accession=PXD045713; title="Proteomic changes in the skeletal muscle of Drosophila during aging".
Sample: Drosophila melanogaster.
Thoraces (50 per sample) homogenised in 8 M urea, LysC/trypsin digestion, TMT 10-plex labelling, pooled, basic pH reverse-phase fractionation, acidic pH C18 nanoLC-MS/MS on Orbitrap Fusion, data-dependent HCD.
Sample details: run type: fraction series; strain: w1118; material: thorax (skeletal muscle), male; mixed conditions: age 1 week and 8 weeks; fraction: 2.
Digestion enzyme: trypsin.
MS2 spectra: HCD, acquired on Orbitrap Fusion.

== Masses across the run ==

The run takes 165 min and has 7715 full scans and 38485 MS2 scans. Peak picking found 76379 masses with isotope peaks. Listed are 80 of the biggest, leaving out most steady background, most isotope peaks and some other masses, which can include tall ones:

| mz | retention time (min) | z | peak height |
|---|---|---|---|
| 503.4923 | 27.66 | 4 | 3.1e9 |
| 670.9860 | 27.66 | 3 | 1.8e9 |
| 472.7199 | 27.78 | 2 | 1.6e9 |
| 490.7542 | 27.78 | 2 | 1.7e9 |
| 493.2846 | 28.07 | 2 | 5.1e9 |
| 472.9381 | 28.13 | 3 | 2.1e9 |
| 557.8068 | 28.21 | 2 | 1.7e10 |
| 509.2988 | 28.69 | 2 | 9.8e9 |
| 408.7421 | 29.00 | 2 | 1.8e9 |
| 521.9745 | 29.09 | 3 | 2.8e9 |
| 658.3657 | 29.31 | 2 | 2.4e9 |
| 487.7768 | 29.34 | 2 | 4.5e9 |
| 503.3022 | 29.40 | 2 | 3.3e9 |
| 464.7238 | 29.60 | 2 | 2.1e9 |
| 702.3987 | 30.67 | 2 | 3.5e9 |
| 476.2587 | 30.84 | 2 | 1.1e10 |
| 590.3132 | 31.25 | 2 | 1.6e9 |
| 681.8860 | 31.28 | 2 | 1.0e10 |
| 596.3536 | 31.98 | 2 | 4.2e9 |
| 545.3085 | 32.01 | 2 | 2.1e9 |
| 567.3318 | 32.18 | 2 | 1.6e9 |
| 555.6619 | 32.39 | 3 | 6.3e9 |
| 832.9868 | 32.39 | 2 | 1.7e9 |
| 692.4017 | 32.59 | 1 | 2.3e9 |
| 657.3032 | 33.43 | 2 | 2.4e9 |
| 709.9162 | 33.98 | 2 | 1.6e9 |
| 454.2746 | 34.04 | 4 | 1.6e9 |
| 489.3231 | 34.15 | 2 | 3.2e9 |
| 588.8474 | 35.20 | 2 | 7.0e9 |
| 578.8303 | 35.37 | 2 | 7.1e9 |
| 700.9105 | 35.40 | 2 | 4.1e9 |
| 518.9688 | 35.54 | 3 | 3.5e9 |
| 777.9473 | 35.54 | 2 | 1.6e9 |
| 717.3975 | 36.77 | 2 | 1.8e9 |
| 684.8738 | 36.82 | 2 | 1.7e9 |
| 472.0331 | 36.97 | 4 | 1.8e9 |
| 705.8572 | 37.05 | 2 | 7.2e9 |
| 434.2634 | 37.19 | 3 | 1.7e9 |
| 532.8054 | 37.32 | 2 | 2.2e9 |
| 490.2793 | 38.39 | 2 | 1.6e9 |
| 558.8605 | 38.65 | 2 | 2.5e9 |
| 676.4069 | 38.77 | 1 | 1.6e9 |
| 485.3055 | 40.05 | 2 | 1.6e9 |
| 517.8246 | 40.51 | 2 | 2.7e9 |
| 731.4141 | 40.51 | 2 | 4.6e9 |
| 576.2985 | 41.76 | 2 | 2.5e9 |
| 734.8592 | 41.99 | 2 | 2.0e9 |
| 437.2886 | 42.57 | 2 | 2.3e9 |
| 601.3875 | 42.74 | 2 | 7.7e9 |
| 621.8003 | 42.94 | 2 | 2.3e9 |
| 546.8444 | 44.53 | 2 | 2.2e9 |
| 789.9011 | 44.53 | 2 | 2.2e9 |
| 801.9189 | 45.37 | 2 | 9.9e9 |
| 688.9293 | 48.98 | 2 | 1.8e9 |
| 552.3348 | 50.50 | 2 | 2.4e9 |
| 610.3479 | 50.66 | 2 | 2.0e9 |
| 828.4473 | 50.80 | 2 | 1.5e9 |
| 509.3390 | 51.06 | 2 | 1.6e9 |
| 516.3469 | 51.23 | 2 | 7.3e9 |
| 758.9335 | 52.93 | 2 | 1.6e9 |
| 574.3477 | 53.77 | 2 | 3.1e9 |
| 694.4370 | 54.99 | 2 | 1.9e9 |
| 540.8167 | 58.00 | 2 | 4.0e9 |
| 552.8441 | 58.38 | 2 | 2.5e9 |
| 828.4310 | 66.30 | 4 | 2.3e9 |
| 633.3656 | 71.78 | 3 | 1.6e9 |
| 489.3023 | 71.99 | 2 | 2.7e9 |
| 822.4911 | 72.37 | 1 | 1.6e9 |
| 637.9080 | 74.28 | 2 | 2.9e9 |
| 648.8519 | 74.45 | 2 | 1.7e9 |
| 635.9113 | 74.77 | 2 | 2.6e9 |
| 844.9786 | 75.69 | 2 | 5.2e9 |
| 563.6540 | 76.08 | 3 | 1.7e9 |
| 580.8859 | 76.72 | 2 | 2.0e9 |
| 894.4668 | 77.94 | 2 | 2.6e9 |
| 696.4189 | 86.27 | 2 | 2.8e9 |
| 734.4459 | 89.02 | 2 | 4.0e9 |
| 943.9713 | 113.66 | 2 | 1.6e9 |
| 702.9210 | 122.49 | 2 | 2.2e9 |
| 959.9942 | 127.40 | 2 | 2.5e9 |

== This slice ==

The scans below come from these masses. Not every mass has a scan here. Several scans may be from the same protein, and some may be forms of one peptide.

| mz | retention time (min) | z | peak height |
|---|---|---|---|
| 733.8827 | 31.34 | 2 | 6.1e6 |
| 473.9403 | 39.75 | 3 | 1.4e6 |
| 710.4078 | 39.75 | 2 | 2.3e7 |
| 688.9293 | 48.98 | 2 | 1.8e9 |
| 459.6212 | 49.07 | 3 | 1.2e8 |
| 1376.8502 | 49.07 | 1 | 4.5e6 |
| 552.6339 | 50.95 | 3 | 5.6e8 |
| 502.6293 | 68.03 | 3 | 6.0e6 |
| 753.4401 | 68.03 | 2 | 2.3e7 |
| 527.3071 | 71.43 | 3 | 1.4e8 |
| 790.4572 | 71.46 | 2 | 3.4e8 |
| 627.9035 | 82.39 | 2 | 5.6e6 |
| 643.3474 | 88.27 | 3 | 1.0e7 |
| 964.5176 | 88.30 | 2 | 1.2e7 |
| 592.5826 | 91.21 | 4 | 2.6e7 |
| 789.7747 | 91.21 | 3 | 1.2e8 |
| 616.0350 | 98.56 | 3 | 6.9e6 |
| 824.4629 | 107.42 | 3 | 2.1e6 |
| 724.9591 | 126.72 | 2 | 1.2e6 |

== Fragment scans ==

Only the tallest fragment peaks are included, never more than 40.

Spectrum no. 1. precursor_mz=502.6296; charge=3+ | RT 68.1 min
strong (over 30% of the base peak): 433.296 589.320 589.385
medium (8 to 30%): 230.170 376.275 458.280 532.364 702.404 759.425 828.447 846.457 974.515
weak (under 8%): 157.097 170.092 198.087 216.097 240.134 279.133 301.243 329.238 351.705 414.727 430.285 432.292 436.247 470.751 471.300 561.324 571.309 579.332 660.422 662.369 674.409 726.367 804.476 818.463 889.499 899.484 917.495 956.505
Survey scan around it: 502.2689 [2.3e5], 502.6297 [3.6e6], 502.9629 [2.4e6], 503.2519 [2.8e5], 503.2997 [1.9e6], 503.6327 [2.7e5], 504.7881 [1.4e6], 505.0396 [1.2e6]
Call: [TMT6plex]-VEMLGSAGVGK[TMT6plex] [99%]
Marked peaks:
  376.275 y1
  433.296 y2
  532.364 y3
  589.385 y4
  660.422 y5
  804.476 y7
  329.238 b1
  458.280 b2
  589.320 b3
  702.404 b4
  759.425 b5
  846.457 b6
  917.495 b7
  974.515 b8
  571.309 b3-H2O
  828.447 b6-H2O
  899.484 b7-H2O
  956.505 b8-H2O
  301.243 a1
  430.285 a2
  561.324 a3
  674.409 a4
  818.463 a6
  889.499 a7
  157.097 int GV
  198.087 int GSA-H2O
  216.097 int GSA
  230.170 whole tag

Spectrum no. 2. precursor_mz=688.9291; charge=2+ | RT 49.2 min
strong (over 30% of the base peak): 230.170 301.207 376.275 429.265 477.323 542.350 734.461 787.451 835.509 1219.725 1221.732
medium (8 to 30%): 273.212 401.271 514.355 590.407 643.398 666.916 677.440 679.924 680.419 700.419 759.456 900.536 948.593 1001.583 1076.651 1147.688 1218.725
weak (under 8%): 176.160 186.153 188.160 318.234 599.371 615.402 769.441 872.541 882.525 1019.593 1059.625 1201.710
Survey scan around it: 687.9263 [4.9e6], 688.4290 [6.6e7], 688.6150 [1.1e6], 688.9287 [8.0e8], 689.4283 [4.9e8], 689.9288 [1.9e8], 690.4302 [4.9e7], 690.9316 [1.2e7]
Call: [TMT6plex]-AQLTGSITK[TMT6plex] [99%]
Marked peaks:
  376.275 y1
  477.323 y2
  590.407 y3
  677.440 y4
  734.461 y5
  835.509 y6
  948.593 y7
  1076.651 y8
  301.207 b1
  429.265 b2
  542.350 b3
  643.398 b4
  700.419 b5
  787.451 b6
  900.536 b7
  1001.583 b8
  1059.625 y8-NH3
  769.441 b6-H2O
  882.525 b7-H2O
  273.212 a1
  401.271 a2
  514.355 a3
  615.402 a4
  759.456 a6
  872.541 a7
  679.924 prec-H2O^2
  680.419 prec-NH3^2
  230.170 whole tag

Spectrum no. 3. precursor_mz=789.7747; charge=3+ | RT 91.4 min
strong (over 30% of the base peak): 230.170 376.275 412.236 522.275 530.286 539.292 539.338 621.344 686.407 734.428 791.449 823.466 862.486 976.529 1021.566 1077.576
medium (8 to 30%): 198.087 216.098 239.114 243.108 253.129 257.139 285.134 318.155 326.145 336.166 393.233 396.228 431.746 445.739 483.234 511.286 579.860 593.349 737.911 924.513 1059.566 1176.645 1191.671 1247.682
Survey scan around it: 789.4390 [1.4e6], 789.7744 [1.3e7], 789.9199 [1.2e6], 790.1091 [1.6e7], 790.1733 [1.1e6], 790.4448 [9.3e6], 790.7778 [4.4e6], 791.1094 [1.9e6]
Call: [TMT6plex]-YEVIGANTVAVPTHFYK[TMT6plex] [99%]
Marked peaks:
  376.275 y1
  539.338 y2
  686.407 y3
  823.466 y4
  412.236 y4^2
  924.513 y5
  1021.566 y6
  511.286 y6^2
  1191.671 y8
  393.233 b1
  522.275 b2
  621.344 b3
  734.428 b4
  791.449 b5
  862.486 b6
  976.529 b7
  1077.576 b8
  1176.645 b9
  1247.682 b10
  1059.566 b8-H2O
  593.349 a3
  198.087 int NT-H2O
  216.098 int NT
  239.114 int TH
  243.108 int GAN
  257.139 int HF-CO
  285.134 int HF
  318.155 int PTH-H2O
  336.166 int PTH
  483.234 int PTHF
  230.170 whole tag

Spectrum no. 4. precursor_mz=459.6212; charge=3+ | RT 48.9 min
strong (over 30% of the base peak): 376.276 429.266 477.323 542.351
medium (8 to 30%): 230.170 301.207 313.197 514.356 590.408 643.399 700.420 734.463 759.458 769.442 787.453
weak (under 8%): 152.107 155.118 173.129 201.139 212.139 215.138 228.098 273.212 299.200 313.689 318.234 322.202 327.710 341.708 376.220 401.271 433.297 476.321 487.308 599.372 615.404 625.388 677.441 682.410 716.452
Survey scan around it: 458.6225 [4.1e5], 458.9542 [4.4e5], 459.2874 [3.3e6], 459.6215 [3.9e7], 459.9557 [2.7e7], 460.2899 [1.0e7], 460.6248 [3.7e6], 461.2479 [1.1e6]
Same neutral mass as scan 2, at another charge and at about the same time. The peaks in common include that scan's b4, b5, b6, y1, y2, y3, y4 and y5.
Call: [TMT6plex]-AQLTGSITK[TMT6plex] [99%]
Marked peaks:
  376.276 y1
  477.323 y2
  590.408 y3
  677.441 y4
  734.463 y5
  301.207 b1
  429.266 b2
  542.351 b3
  643.399 b4
  700.420 b5
  787.453 b6
  716.452 y5-H2O
  625.388 b4-H2O
  682.410 b5-H2O
  769.442 b6-H2O
  273.212 a1
  401.271 a2
  514.356 a3
  615.404 a4
  759.458 a6
  215.138 int LT
  230.170 whole tag

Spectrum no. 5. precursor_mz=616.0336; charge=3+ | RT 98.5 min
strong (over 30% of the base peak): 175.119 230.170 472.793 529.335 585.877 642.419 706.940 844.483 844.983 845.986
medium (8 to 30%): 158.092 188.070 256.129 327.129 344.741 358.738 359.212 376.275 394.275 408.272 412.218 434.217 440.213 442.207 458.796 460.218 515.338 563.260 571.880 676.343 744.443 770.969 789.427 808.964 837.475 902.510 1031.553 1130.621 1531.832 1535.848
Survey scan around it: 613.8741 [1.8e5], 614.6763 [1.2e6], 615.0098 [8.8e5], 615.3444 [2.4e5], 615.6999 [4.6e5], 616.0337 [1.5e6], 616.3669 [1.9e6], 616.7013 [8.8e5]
Call: [TMT6plex]-EK[TMT6plex]VELILEQMR [99%]
Marked peaks:
  175.119 y1
  434.217 y3
  563.260 y4
  676.343 y5
  789.427 y6
  902.510 y7
  1031.553 y8
  1130.621 y9
  744.443 y10^2
  359.212 b1
  358.738 b2^2
  408.272 b3^2
  472.793 b4^2
  529.335 b5^2
  585.877 b6^2
  642.419 b7^2
  706.940 b8^2
  770.969 b9^2
  158.092 y1-NH3
  230.170 whole tag

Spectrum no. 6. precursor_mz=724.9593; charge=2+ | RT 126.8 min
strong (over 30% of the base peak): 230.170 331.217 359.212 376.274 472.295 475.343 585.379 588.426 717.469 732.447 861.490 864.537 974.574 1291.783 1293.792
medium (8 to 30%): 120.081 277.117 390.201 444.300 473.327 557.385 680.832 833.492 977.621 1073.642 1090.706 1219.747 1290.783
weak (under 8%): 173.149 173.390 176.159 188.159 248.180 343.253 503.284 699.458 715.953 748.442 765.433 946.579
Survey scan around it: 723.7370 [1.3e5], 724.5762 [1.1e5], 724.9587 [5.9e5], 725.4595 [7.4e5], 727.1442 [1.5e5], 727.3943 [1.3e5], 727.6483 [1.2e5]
Call: [TMT6plex]-ELIFELVK[TMT6plex] [99%]
Marked peaks:
  376.274 y1
  475.343 y2
  588.426 y3
  717.469 y4
  864.537 y5
  977.621 y6
  1090.706 y7
  359.212 b1
  472.295 b2
  585.379 b3
  732.447 b4
  861.490 b5
  974.574 b6
  1073.642 b7
  699.458 y4-H2O
  331.217 a1
  444.300 a2
  557.385 a3
  833.492 a5
  946.579 a6
  715.953 prec-H2O^2
  277.117 int FE
  390.201 int IFE
  503.284 int LIFE
  120.081 F immonium
  230.170 whole tag

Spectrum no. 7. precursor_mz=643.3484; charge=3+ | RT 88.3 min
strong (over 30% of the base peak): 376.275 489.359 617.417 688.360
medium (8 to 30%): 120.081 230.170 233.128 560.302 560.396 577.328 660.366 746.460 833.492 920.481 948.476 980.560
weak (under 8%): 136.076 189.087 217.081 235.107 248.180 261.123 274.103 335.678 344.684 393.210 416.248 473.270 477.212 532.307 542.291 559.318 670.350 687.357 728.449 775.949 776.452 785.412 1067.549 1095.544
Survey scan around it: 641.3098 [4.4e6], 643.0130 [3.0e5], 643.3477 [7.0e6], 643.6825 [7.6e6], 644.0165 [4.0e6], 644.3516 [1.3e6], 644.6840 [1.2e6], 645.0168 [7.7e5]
Call: [TMT6plex]-WGSQPYFSEGALK[TMT6plex] [99%]
Marked peaks:
  376.275 y1
  489.359 y2
  560.396 y3
  617.417 y4
  746.460 y5
  833.492 y6
  980.560 y7
  416.248 b1
  473.270 b2
  560.302 b3
  688.360 b4
  785.412 b5
  948.476 b6
  1095.544 b7
  728.449 y5-H2O
  542.291 b3-H2O
  670.350 b4-H2O
  532.307 a3
  660.366 a4
  920.481 a6
  1067.549 a7
  189.087 int SE-CO
  217.081 int SE
  233.128 int PY-CO
  235.107 int FS
  261.123 int PY
  274.103 int SEG
  120.081 F immonium
  136.076 Y immonium
  230.170 whole tag

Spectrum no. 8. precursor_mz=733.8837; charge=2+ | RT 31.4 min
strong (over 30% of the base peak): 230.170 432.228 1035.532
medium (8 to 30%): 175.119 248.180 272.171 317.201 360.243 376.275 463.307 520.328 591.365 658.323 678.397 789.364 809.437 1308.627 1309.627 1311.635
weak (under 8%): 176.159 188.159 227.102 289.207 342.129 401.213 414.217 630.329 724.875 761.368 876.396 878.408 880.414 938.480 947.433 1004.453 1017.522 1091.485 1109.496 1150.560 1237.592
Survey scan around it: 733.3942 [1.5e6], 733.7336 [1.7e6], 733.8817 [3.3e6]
Call: [TMT6plex]-SDPEMSAGSK[TMT6plex] [99%]
Marked peaks:
  376.275 y1
  463.307 y2
  520.328 y3
  591.365 y4
  678.397 y5
  809.437 y6
  938.480 y7
  1035.532 y8
  1150.560 y9
  317.201 b1
  432.228 b2
  658.323 b4
  789.364 b5
  876.396 b6
  947.433 b7
  1004.453 b8
  1091.485 b9
  1017.522 y8-H2O
  414.217 b2-H2O
  289.207 a1
  630.329 a4
  761.368 a5
  724.875 prec-H2O^2
  227.102 int PE
  342.129 int DPE
  230.170 whole tag

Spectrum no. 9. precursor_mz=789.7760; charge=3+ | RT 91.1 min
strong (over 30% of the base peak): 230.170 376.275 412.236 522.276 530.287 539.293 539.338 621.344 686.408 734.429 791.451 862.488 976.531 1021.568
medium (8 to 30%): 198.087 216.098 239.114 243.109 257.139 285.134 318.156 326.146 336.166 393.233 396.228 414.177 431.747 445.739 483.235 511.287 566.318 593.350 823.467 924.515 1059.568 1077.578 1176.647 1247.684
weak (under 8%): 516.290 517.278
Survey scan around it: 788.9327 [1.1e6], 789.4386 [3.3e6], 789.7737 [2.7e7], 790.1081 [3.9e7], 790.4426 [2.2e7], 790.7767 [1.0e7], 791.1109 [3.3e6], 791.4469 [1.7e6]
Same precursor as scan 3 and at about the same time. Recurring here: scan 3's y1, y2, y3, y4, y4^2, y5, y6 and y6^2.
Call: [TMT6plex]-YEVIGANTVAVPTHFYK[TMT6plex] [99%]
Marked peaks:
  376.275 y1
  539.338 y2
  686.408 y3
  823.467 y4
  412.236 y4^2
  924.515 y5
  1021.568 y6
  511.287 y6^2
  393.233 b1
  522.276 b2
  621.344 b3
  734.429 b4
  791.451 b5
  862.488 b6
  976.531 b7
  1077.578 b8
  1176.647 b9
  1247.684 b10
  1059.568 b8-H2O
  593.350 a3
  198.087 int NT-H2O
  216.098 int NT
  239.114 int TH
  243.109 int GAN
  257.139 int HF-CO
  285.134 int HF
  318.156 int PTH-H2O
  336.166 int PTH
  483.235 int PTHF
  230.170 whole tag

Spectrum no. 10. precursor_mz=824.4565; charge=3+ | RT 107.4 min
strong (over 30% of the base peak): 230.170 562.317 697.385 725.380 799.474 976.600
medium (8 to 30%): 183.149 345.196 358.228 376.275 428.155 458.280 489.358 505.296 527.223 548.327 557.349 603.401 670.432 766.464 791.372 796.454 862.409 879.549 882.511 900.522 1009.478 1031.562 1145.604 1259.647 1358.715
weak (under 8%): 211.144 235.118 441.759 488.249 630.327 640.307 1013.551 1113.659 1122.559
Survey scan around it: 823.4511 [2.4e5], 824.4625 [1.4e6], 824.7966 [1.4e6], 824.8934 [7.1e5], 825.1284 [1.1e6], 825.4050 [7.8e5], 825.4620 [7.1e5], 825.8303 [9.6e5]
Call: [TMT6plex]-DIVLETMNNVHPIYNIK[TMT6plex] [90%]
Marked peaks:
  376.275 y1
  489.358 y2
  603.401 y3
  766.464 y4
  879.549 y5
  976.600 y6
  1113.659 y7
  345.196 b1
  458.280 b2
  557.349 b3
  670.432 b4
  799.474 b5
  900.522 b6
  1031.562 b7
  1145.604 b8
  1259.647 b9
  1358.715 b10
  882.511 b6-H2O
  1013.551 b7-H2O
  183.149 int PI-CO
  211.144 int PI
  235.118 int HP
  488.249 int PIYN
  230.170 whole tag

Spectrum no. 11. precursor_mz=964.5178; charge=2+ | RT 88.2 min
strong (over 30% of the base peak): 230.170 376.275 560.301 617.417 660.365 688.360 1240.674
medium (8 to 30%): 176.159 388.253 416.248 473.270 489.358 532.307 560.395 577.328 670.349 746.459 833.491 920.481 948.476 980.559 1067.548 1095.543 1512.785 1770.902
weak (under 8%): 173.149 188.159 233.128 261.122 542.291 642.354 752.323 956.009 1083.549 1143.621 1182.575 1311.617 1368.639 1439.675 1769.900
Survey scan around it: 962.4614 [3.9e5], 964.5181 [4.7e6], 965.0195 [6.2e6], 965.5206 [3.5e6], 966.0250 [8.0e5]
Same neutral mass as scan 7, at another charge and at about the same time. Recurring here: that scan's b7, y1, y2, y3, y4, y5, y6 and y7.
Call: [TMT6plex]-WGSQPYFSEGALK[TMT6plex] [99%]
Marked peaks:
  376.275 y1
  489.358 y2
  560.395 y3
  617.417 y4
  746.459 y5
  833.491 y6
  980.559 y7
  1143.621 y8
  1240.674 y9
  1512.785 y12
  416.248 b1
  473.270 b2
  560.301 b3
  688.360 b4
  948.476 b6
  1095.543 b7
  1182.575 b8
  1311.617 b9
  1368.639 b10
  1439.675 b11
  542.291 b3-H2O
  670.349 b4-H2O
  388.253 a1
  532.307 a3
  660.365 a4
  920.481 a6
  1067.548 a7
  956.009 prec-NH3^2
  233.128 int PY-CO
  261.122 int PY
  230.170 whole tag

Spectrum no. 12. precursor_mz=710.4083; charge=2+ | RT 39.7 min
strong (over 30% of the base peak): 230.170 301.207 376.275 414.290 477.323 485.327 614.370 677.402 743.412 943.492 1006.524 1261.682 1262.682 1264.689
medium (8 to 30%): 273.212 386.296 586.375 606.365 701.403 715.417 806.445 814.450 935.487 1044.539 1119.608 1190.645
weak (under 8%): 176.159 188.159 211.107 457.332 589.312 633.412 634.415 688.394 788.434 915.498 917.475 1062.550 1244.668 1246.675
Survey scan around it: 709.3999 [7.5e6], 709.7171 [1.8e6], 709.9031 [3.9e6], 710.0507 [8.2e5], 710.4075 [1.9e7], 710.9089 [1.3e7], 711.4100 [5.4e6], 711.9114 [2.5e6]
Call: [TMT6plex]-ALAEEAETK[TMT6plex] [99%]
Marked peaks:
  376.275 y1
  477.323 y2
  606.365 y3
  677.402 y4
  806.445 y5
  935.487 y6
  1006.524 y7
  1119.608 y8
  301.207 b1
  414.290 b2
  485.327 b3
  614.370 b4
  743.412 b5
  814.450 b6
  943.492 b7
  1044.539 b8
  788.434 y5-H2O
  917.475 y6-H2O
  273.212 a1
  386.296 a2
  457.332 a3
  586.375 a4
  715.417 a5
  915.498 a7
  701.403 prec-H2O^2
  230.170 whole tag

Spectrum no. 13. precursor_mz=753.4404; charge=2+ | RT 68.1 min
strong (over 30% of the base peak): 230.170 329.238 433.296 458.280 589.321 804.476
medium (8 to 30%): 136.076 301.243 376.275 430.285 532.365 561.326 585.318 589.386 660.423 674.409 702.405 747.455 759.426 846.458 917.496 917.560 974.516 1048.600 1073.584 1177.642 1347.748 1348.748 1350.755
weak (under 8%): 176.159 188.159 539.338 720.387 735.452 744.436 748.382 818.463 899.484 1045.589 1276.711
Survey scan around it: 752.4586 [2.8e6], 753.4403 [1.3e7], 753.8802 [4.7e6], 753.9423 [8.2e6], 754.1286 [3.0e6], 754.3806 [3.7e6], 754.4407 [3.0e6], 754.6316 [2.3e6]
Same neutral mass as scan 1, at another charge and at about the same time. The peaks in common include scan 1's b7, b8, y1, y2, y3, y4, y5 and y7.
Call: [TMT6plex]-VEMLGSAGVGK[TMT6plex] [99%]
Marked peaks:
  376.275 y1
  433.296 y2
  532.365 y3
  589.386 y4
  660.423 y5
  747.455 y6
  804.476 y7
  917.560 y8
  1048.600 y9
  1177.642 y10
  329.238 b1
  458.280 b2
  589.321 b3
  702.405 b4
  759.426 b5
  846.458 b6
  917.496 b7
  974.516 b8
  1073.584 b9
  899.484 b7-H2O
  301.243 a1
  430.285 a2
  561.326 a3
  674.409 a4
  818.463 a6
  1045.589 a9
  744.436 prec-H2O^2
  230.170 whole tag

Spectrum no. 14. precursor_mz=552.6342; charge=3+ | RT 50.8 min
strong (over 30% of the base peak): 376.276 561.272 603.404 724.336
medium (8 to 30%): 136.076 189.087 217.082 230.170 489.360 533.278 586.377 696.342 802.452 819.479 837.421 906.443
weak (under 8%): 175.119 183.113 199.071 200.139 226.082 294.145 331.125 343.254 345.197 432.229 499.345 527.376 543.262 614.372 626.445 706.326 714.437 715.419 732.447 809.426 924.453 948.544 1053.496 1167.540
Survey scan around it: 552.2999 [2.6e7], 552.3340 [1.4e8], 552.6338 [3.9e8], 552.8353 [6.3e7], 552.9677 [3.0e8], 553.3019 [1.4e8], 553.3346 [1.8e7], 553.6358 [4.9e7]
Call: [TMT6plex]-DSEYISENIK[TMT6plex] [99%]
Marked peaks:
  376.276 y1
  489.360 y2
  603.404 y3
  732.447 y4
  819.479 y5
  345.197 b1
  432.229 b2
  561.272 b3
  724.336 b4
  837.421 b5
  924.453 b6
  1053.496 b7
  1167.540 b8
  586.377 y3-NH3
  714.437 y4-H2O
  715.419 y4-NH3
  802.452 y5-NH3
  543.262 b3-H2O
  706.326 b4-H2O
  906.443 b6-H2O
  533.278 a3
  696.342 a4
  809.426 a5
  189.087 int SE-CO
  199.071 int SE-H2O
  217.082 int SE
  331.125 int SEN
  136.076 Y immonium
  230.170 whole tag

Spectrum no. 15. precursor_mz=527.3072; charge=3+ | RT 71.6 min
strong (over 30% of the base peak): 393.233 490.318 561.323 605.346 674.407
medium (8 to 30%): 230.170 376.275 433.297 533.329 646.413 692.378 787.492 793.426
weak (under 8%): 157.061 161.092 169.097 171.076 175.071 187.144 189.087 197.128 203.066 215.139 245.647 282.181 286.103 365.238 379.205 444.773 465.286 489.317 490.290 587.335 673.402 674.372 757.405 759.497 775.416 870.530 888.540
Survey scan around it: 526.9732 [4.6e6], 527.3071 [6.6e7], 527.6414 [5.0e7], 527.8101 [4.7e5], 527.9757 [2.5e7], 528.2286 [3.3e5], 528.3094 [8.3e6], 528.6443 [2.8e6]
Call: [TMT6plex]-YPALLTSDGGK[TMT6plex] [99%]
Marked peaks:
  376.275 y1
  433.297 y2
  490.318 y3
  605.346 y4
  692.378 y5
  793.426 y6
  393.233 b1
  490.290 b2
  561.323 b3
  674.407 b4
  787.492 b5
  888.540 b6
  587.335 y4-H2O
  674.372 y5-H2O
  775.416 y6-H2O
  870.530 b6-H2O
  365.238 a1
  533.329 a3
  646.413 a4
  759.497 a5
  161.092 int TS-CO
  169.097 int PA
  171.076 int TS-H2O
  175.071 int SD-CO
  187.144 int LT-CO
  189.087 int TS
  197.128 int LT-H2O
  203.066 int SD
  215.139 int LT
  282.181 int PAL
  230.170 whole tag

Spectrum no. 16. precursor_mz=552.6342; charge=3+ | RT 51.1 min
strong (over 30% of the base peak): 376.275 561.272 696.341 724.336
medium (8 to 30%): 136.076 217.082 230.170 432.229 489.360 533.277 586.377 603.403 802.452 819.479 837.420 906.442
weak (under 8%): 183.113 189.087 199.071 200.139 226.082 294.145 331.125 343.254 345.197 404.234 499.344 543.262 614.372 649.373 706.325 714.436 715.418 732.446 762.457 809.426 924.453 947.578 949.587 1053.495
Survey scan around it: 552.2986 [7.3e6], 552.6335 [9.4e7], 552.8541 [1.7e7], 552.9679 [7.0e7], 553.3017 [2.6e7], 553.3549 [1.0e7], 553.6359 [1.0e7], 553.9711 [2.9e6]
Same precursor as scan 14 and at about the same time. Recurring here: that scan's b5, b6, b7, y1, y2, y3, y4 and y5.
Call: [TMT6plex]-DSEYISENIK[TMT6plex] [99%]
Marked peaks:
  376.275 y1
  489.360 y2
  603.403 y3
  732.446 y4
  819.479 y5
  345.197 b1
  432.229 b2
  561.272 b3
  724.336 b4
  837.420 b5
  924.453 b6
  1053.495 b7
  586.377 y3-NH3
  714.436 y4-H2O
  715.418 y4-NH3
  802.452 y5-NH3
  543.262 b3-H2O
  706.325 b4-H2O
  906.442 b6-H2O
  404.234 a2
  533.277 a3
  696.341 a4
  809.426 a5
  189.087 int SE-CO
  199.071 int SE-H2O
  217.082 int SE
  331.125 int SEN
  136.076 Y immonium
  230.170 whole tag

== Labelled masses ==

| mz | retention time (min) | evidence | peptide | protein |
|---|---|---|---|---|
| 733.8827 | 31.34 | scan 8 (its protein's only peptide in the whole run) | [TMT6plex]-SDPEMSAGSK[TMT6plex] | CAP (rests on one peptide) |
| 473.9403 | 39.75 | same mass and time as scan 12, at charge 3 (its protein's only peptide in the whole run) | [TMT6plex]-ALAEEAETK[TMT6plex] | CG6724 (rests on one peptide) |
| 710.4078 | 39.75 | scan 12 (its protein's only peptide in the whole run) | [TMT6plex]-ALAEEAETK[TMT6plex] | CG6724 (rests on one peptide) |
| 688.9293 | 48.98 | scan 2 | [TMT6plex]-AQLTGSITK[TMT6plex] | apolpp |
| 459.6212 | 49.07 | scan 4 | [TMT6plex]-AQLTGSITK[TMT6plex] | apolpp |
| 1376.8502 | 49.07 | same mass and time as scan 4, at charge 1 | [TMT6plex]-AQLTGSITK[TMT6plex] | apolpp |
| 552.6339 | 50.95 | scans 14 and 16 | [TMT6plex]-DSEYISENIK[TMT6plex] | apolpp |
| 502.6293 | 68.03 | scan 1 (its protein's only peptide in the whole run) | [TMT6plex]-VEMLGSAGVGK[TMT6plex] | Rgk3 (rests on one peptide) |
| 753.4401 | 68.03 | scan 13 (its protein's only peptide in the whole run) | [TMT6plex]-VEMLGSAGVGK[TMT6plex] | Rgk3 (rests on one peptide) |
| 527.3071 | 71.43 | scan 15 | [TMT6plex]-YPALLTSDGGK[TMT6plex] | apolpp |
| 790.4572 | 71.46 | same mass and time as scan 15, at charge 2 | [TMT6plex]-YPALLTSDGGK[TMT6plex] | apolpp |
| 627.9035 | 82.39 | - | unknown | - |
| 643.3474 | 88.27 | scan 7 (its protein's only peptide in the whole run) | [TMT6plex]-WGSQPYFSEGALK[TMT6plex] | cold (rests on one peptide) |
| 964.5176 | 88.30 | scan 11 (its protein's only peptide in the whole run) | [TMT6plex]-WGSQPYFSEGALK[TMT6plex] | cold (rests on one peptide) |
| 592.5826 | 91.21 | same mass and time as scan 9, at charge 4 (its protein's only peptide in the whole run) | [TMT6plex]-YEVIGANTVAVPTHFYK[TMT6plex] | EndoG (rests on one peptide) |
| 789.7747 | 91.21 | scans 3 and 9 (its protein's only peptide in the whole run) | [TMT6plex]-YEVIGANTVAVPTHFYK[TMT6plex] | EndoG (rests on one peptide) |
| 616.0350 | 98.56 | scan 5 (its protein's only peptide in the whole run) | [TMT6plex]-EK[TMT6plex]VELILEQMR | Rpn5 (rests on one peptide) |
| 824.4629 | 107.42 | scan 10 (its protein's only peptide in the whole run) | [TMT6plex]-DIVLETMNNVHPIYNIK[TMT6plex] | dbe (rests on one peptide) |
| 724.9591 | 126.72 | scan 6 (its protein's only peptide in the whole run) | [TMT6plex]-ELIFELVK[TMT6plex] | Pde11 (rests on one peptide) |

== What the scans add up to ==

- Scans 2, 4, 14, 15 and 16: 3 peptides of Apolipophorins (apolpp, Q9V496). These scans cover residues 2434-2443, 3110-3120 and 3210-3218 of its 3351 residues.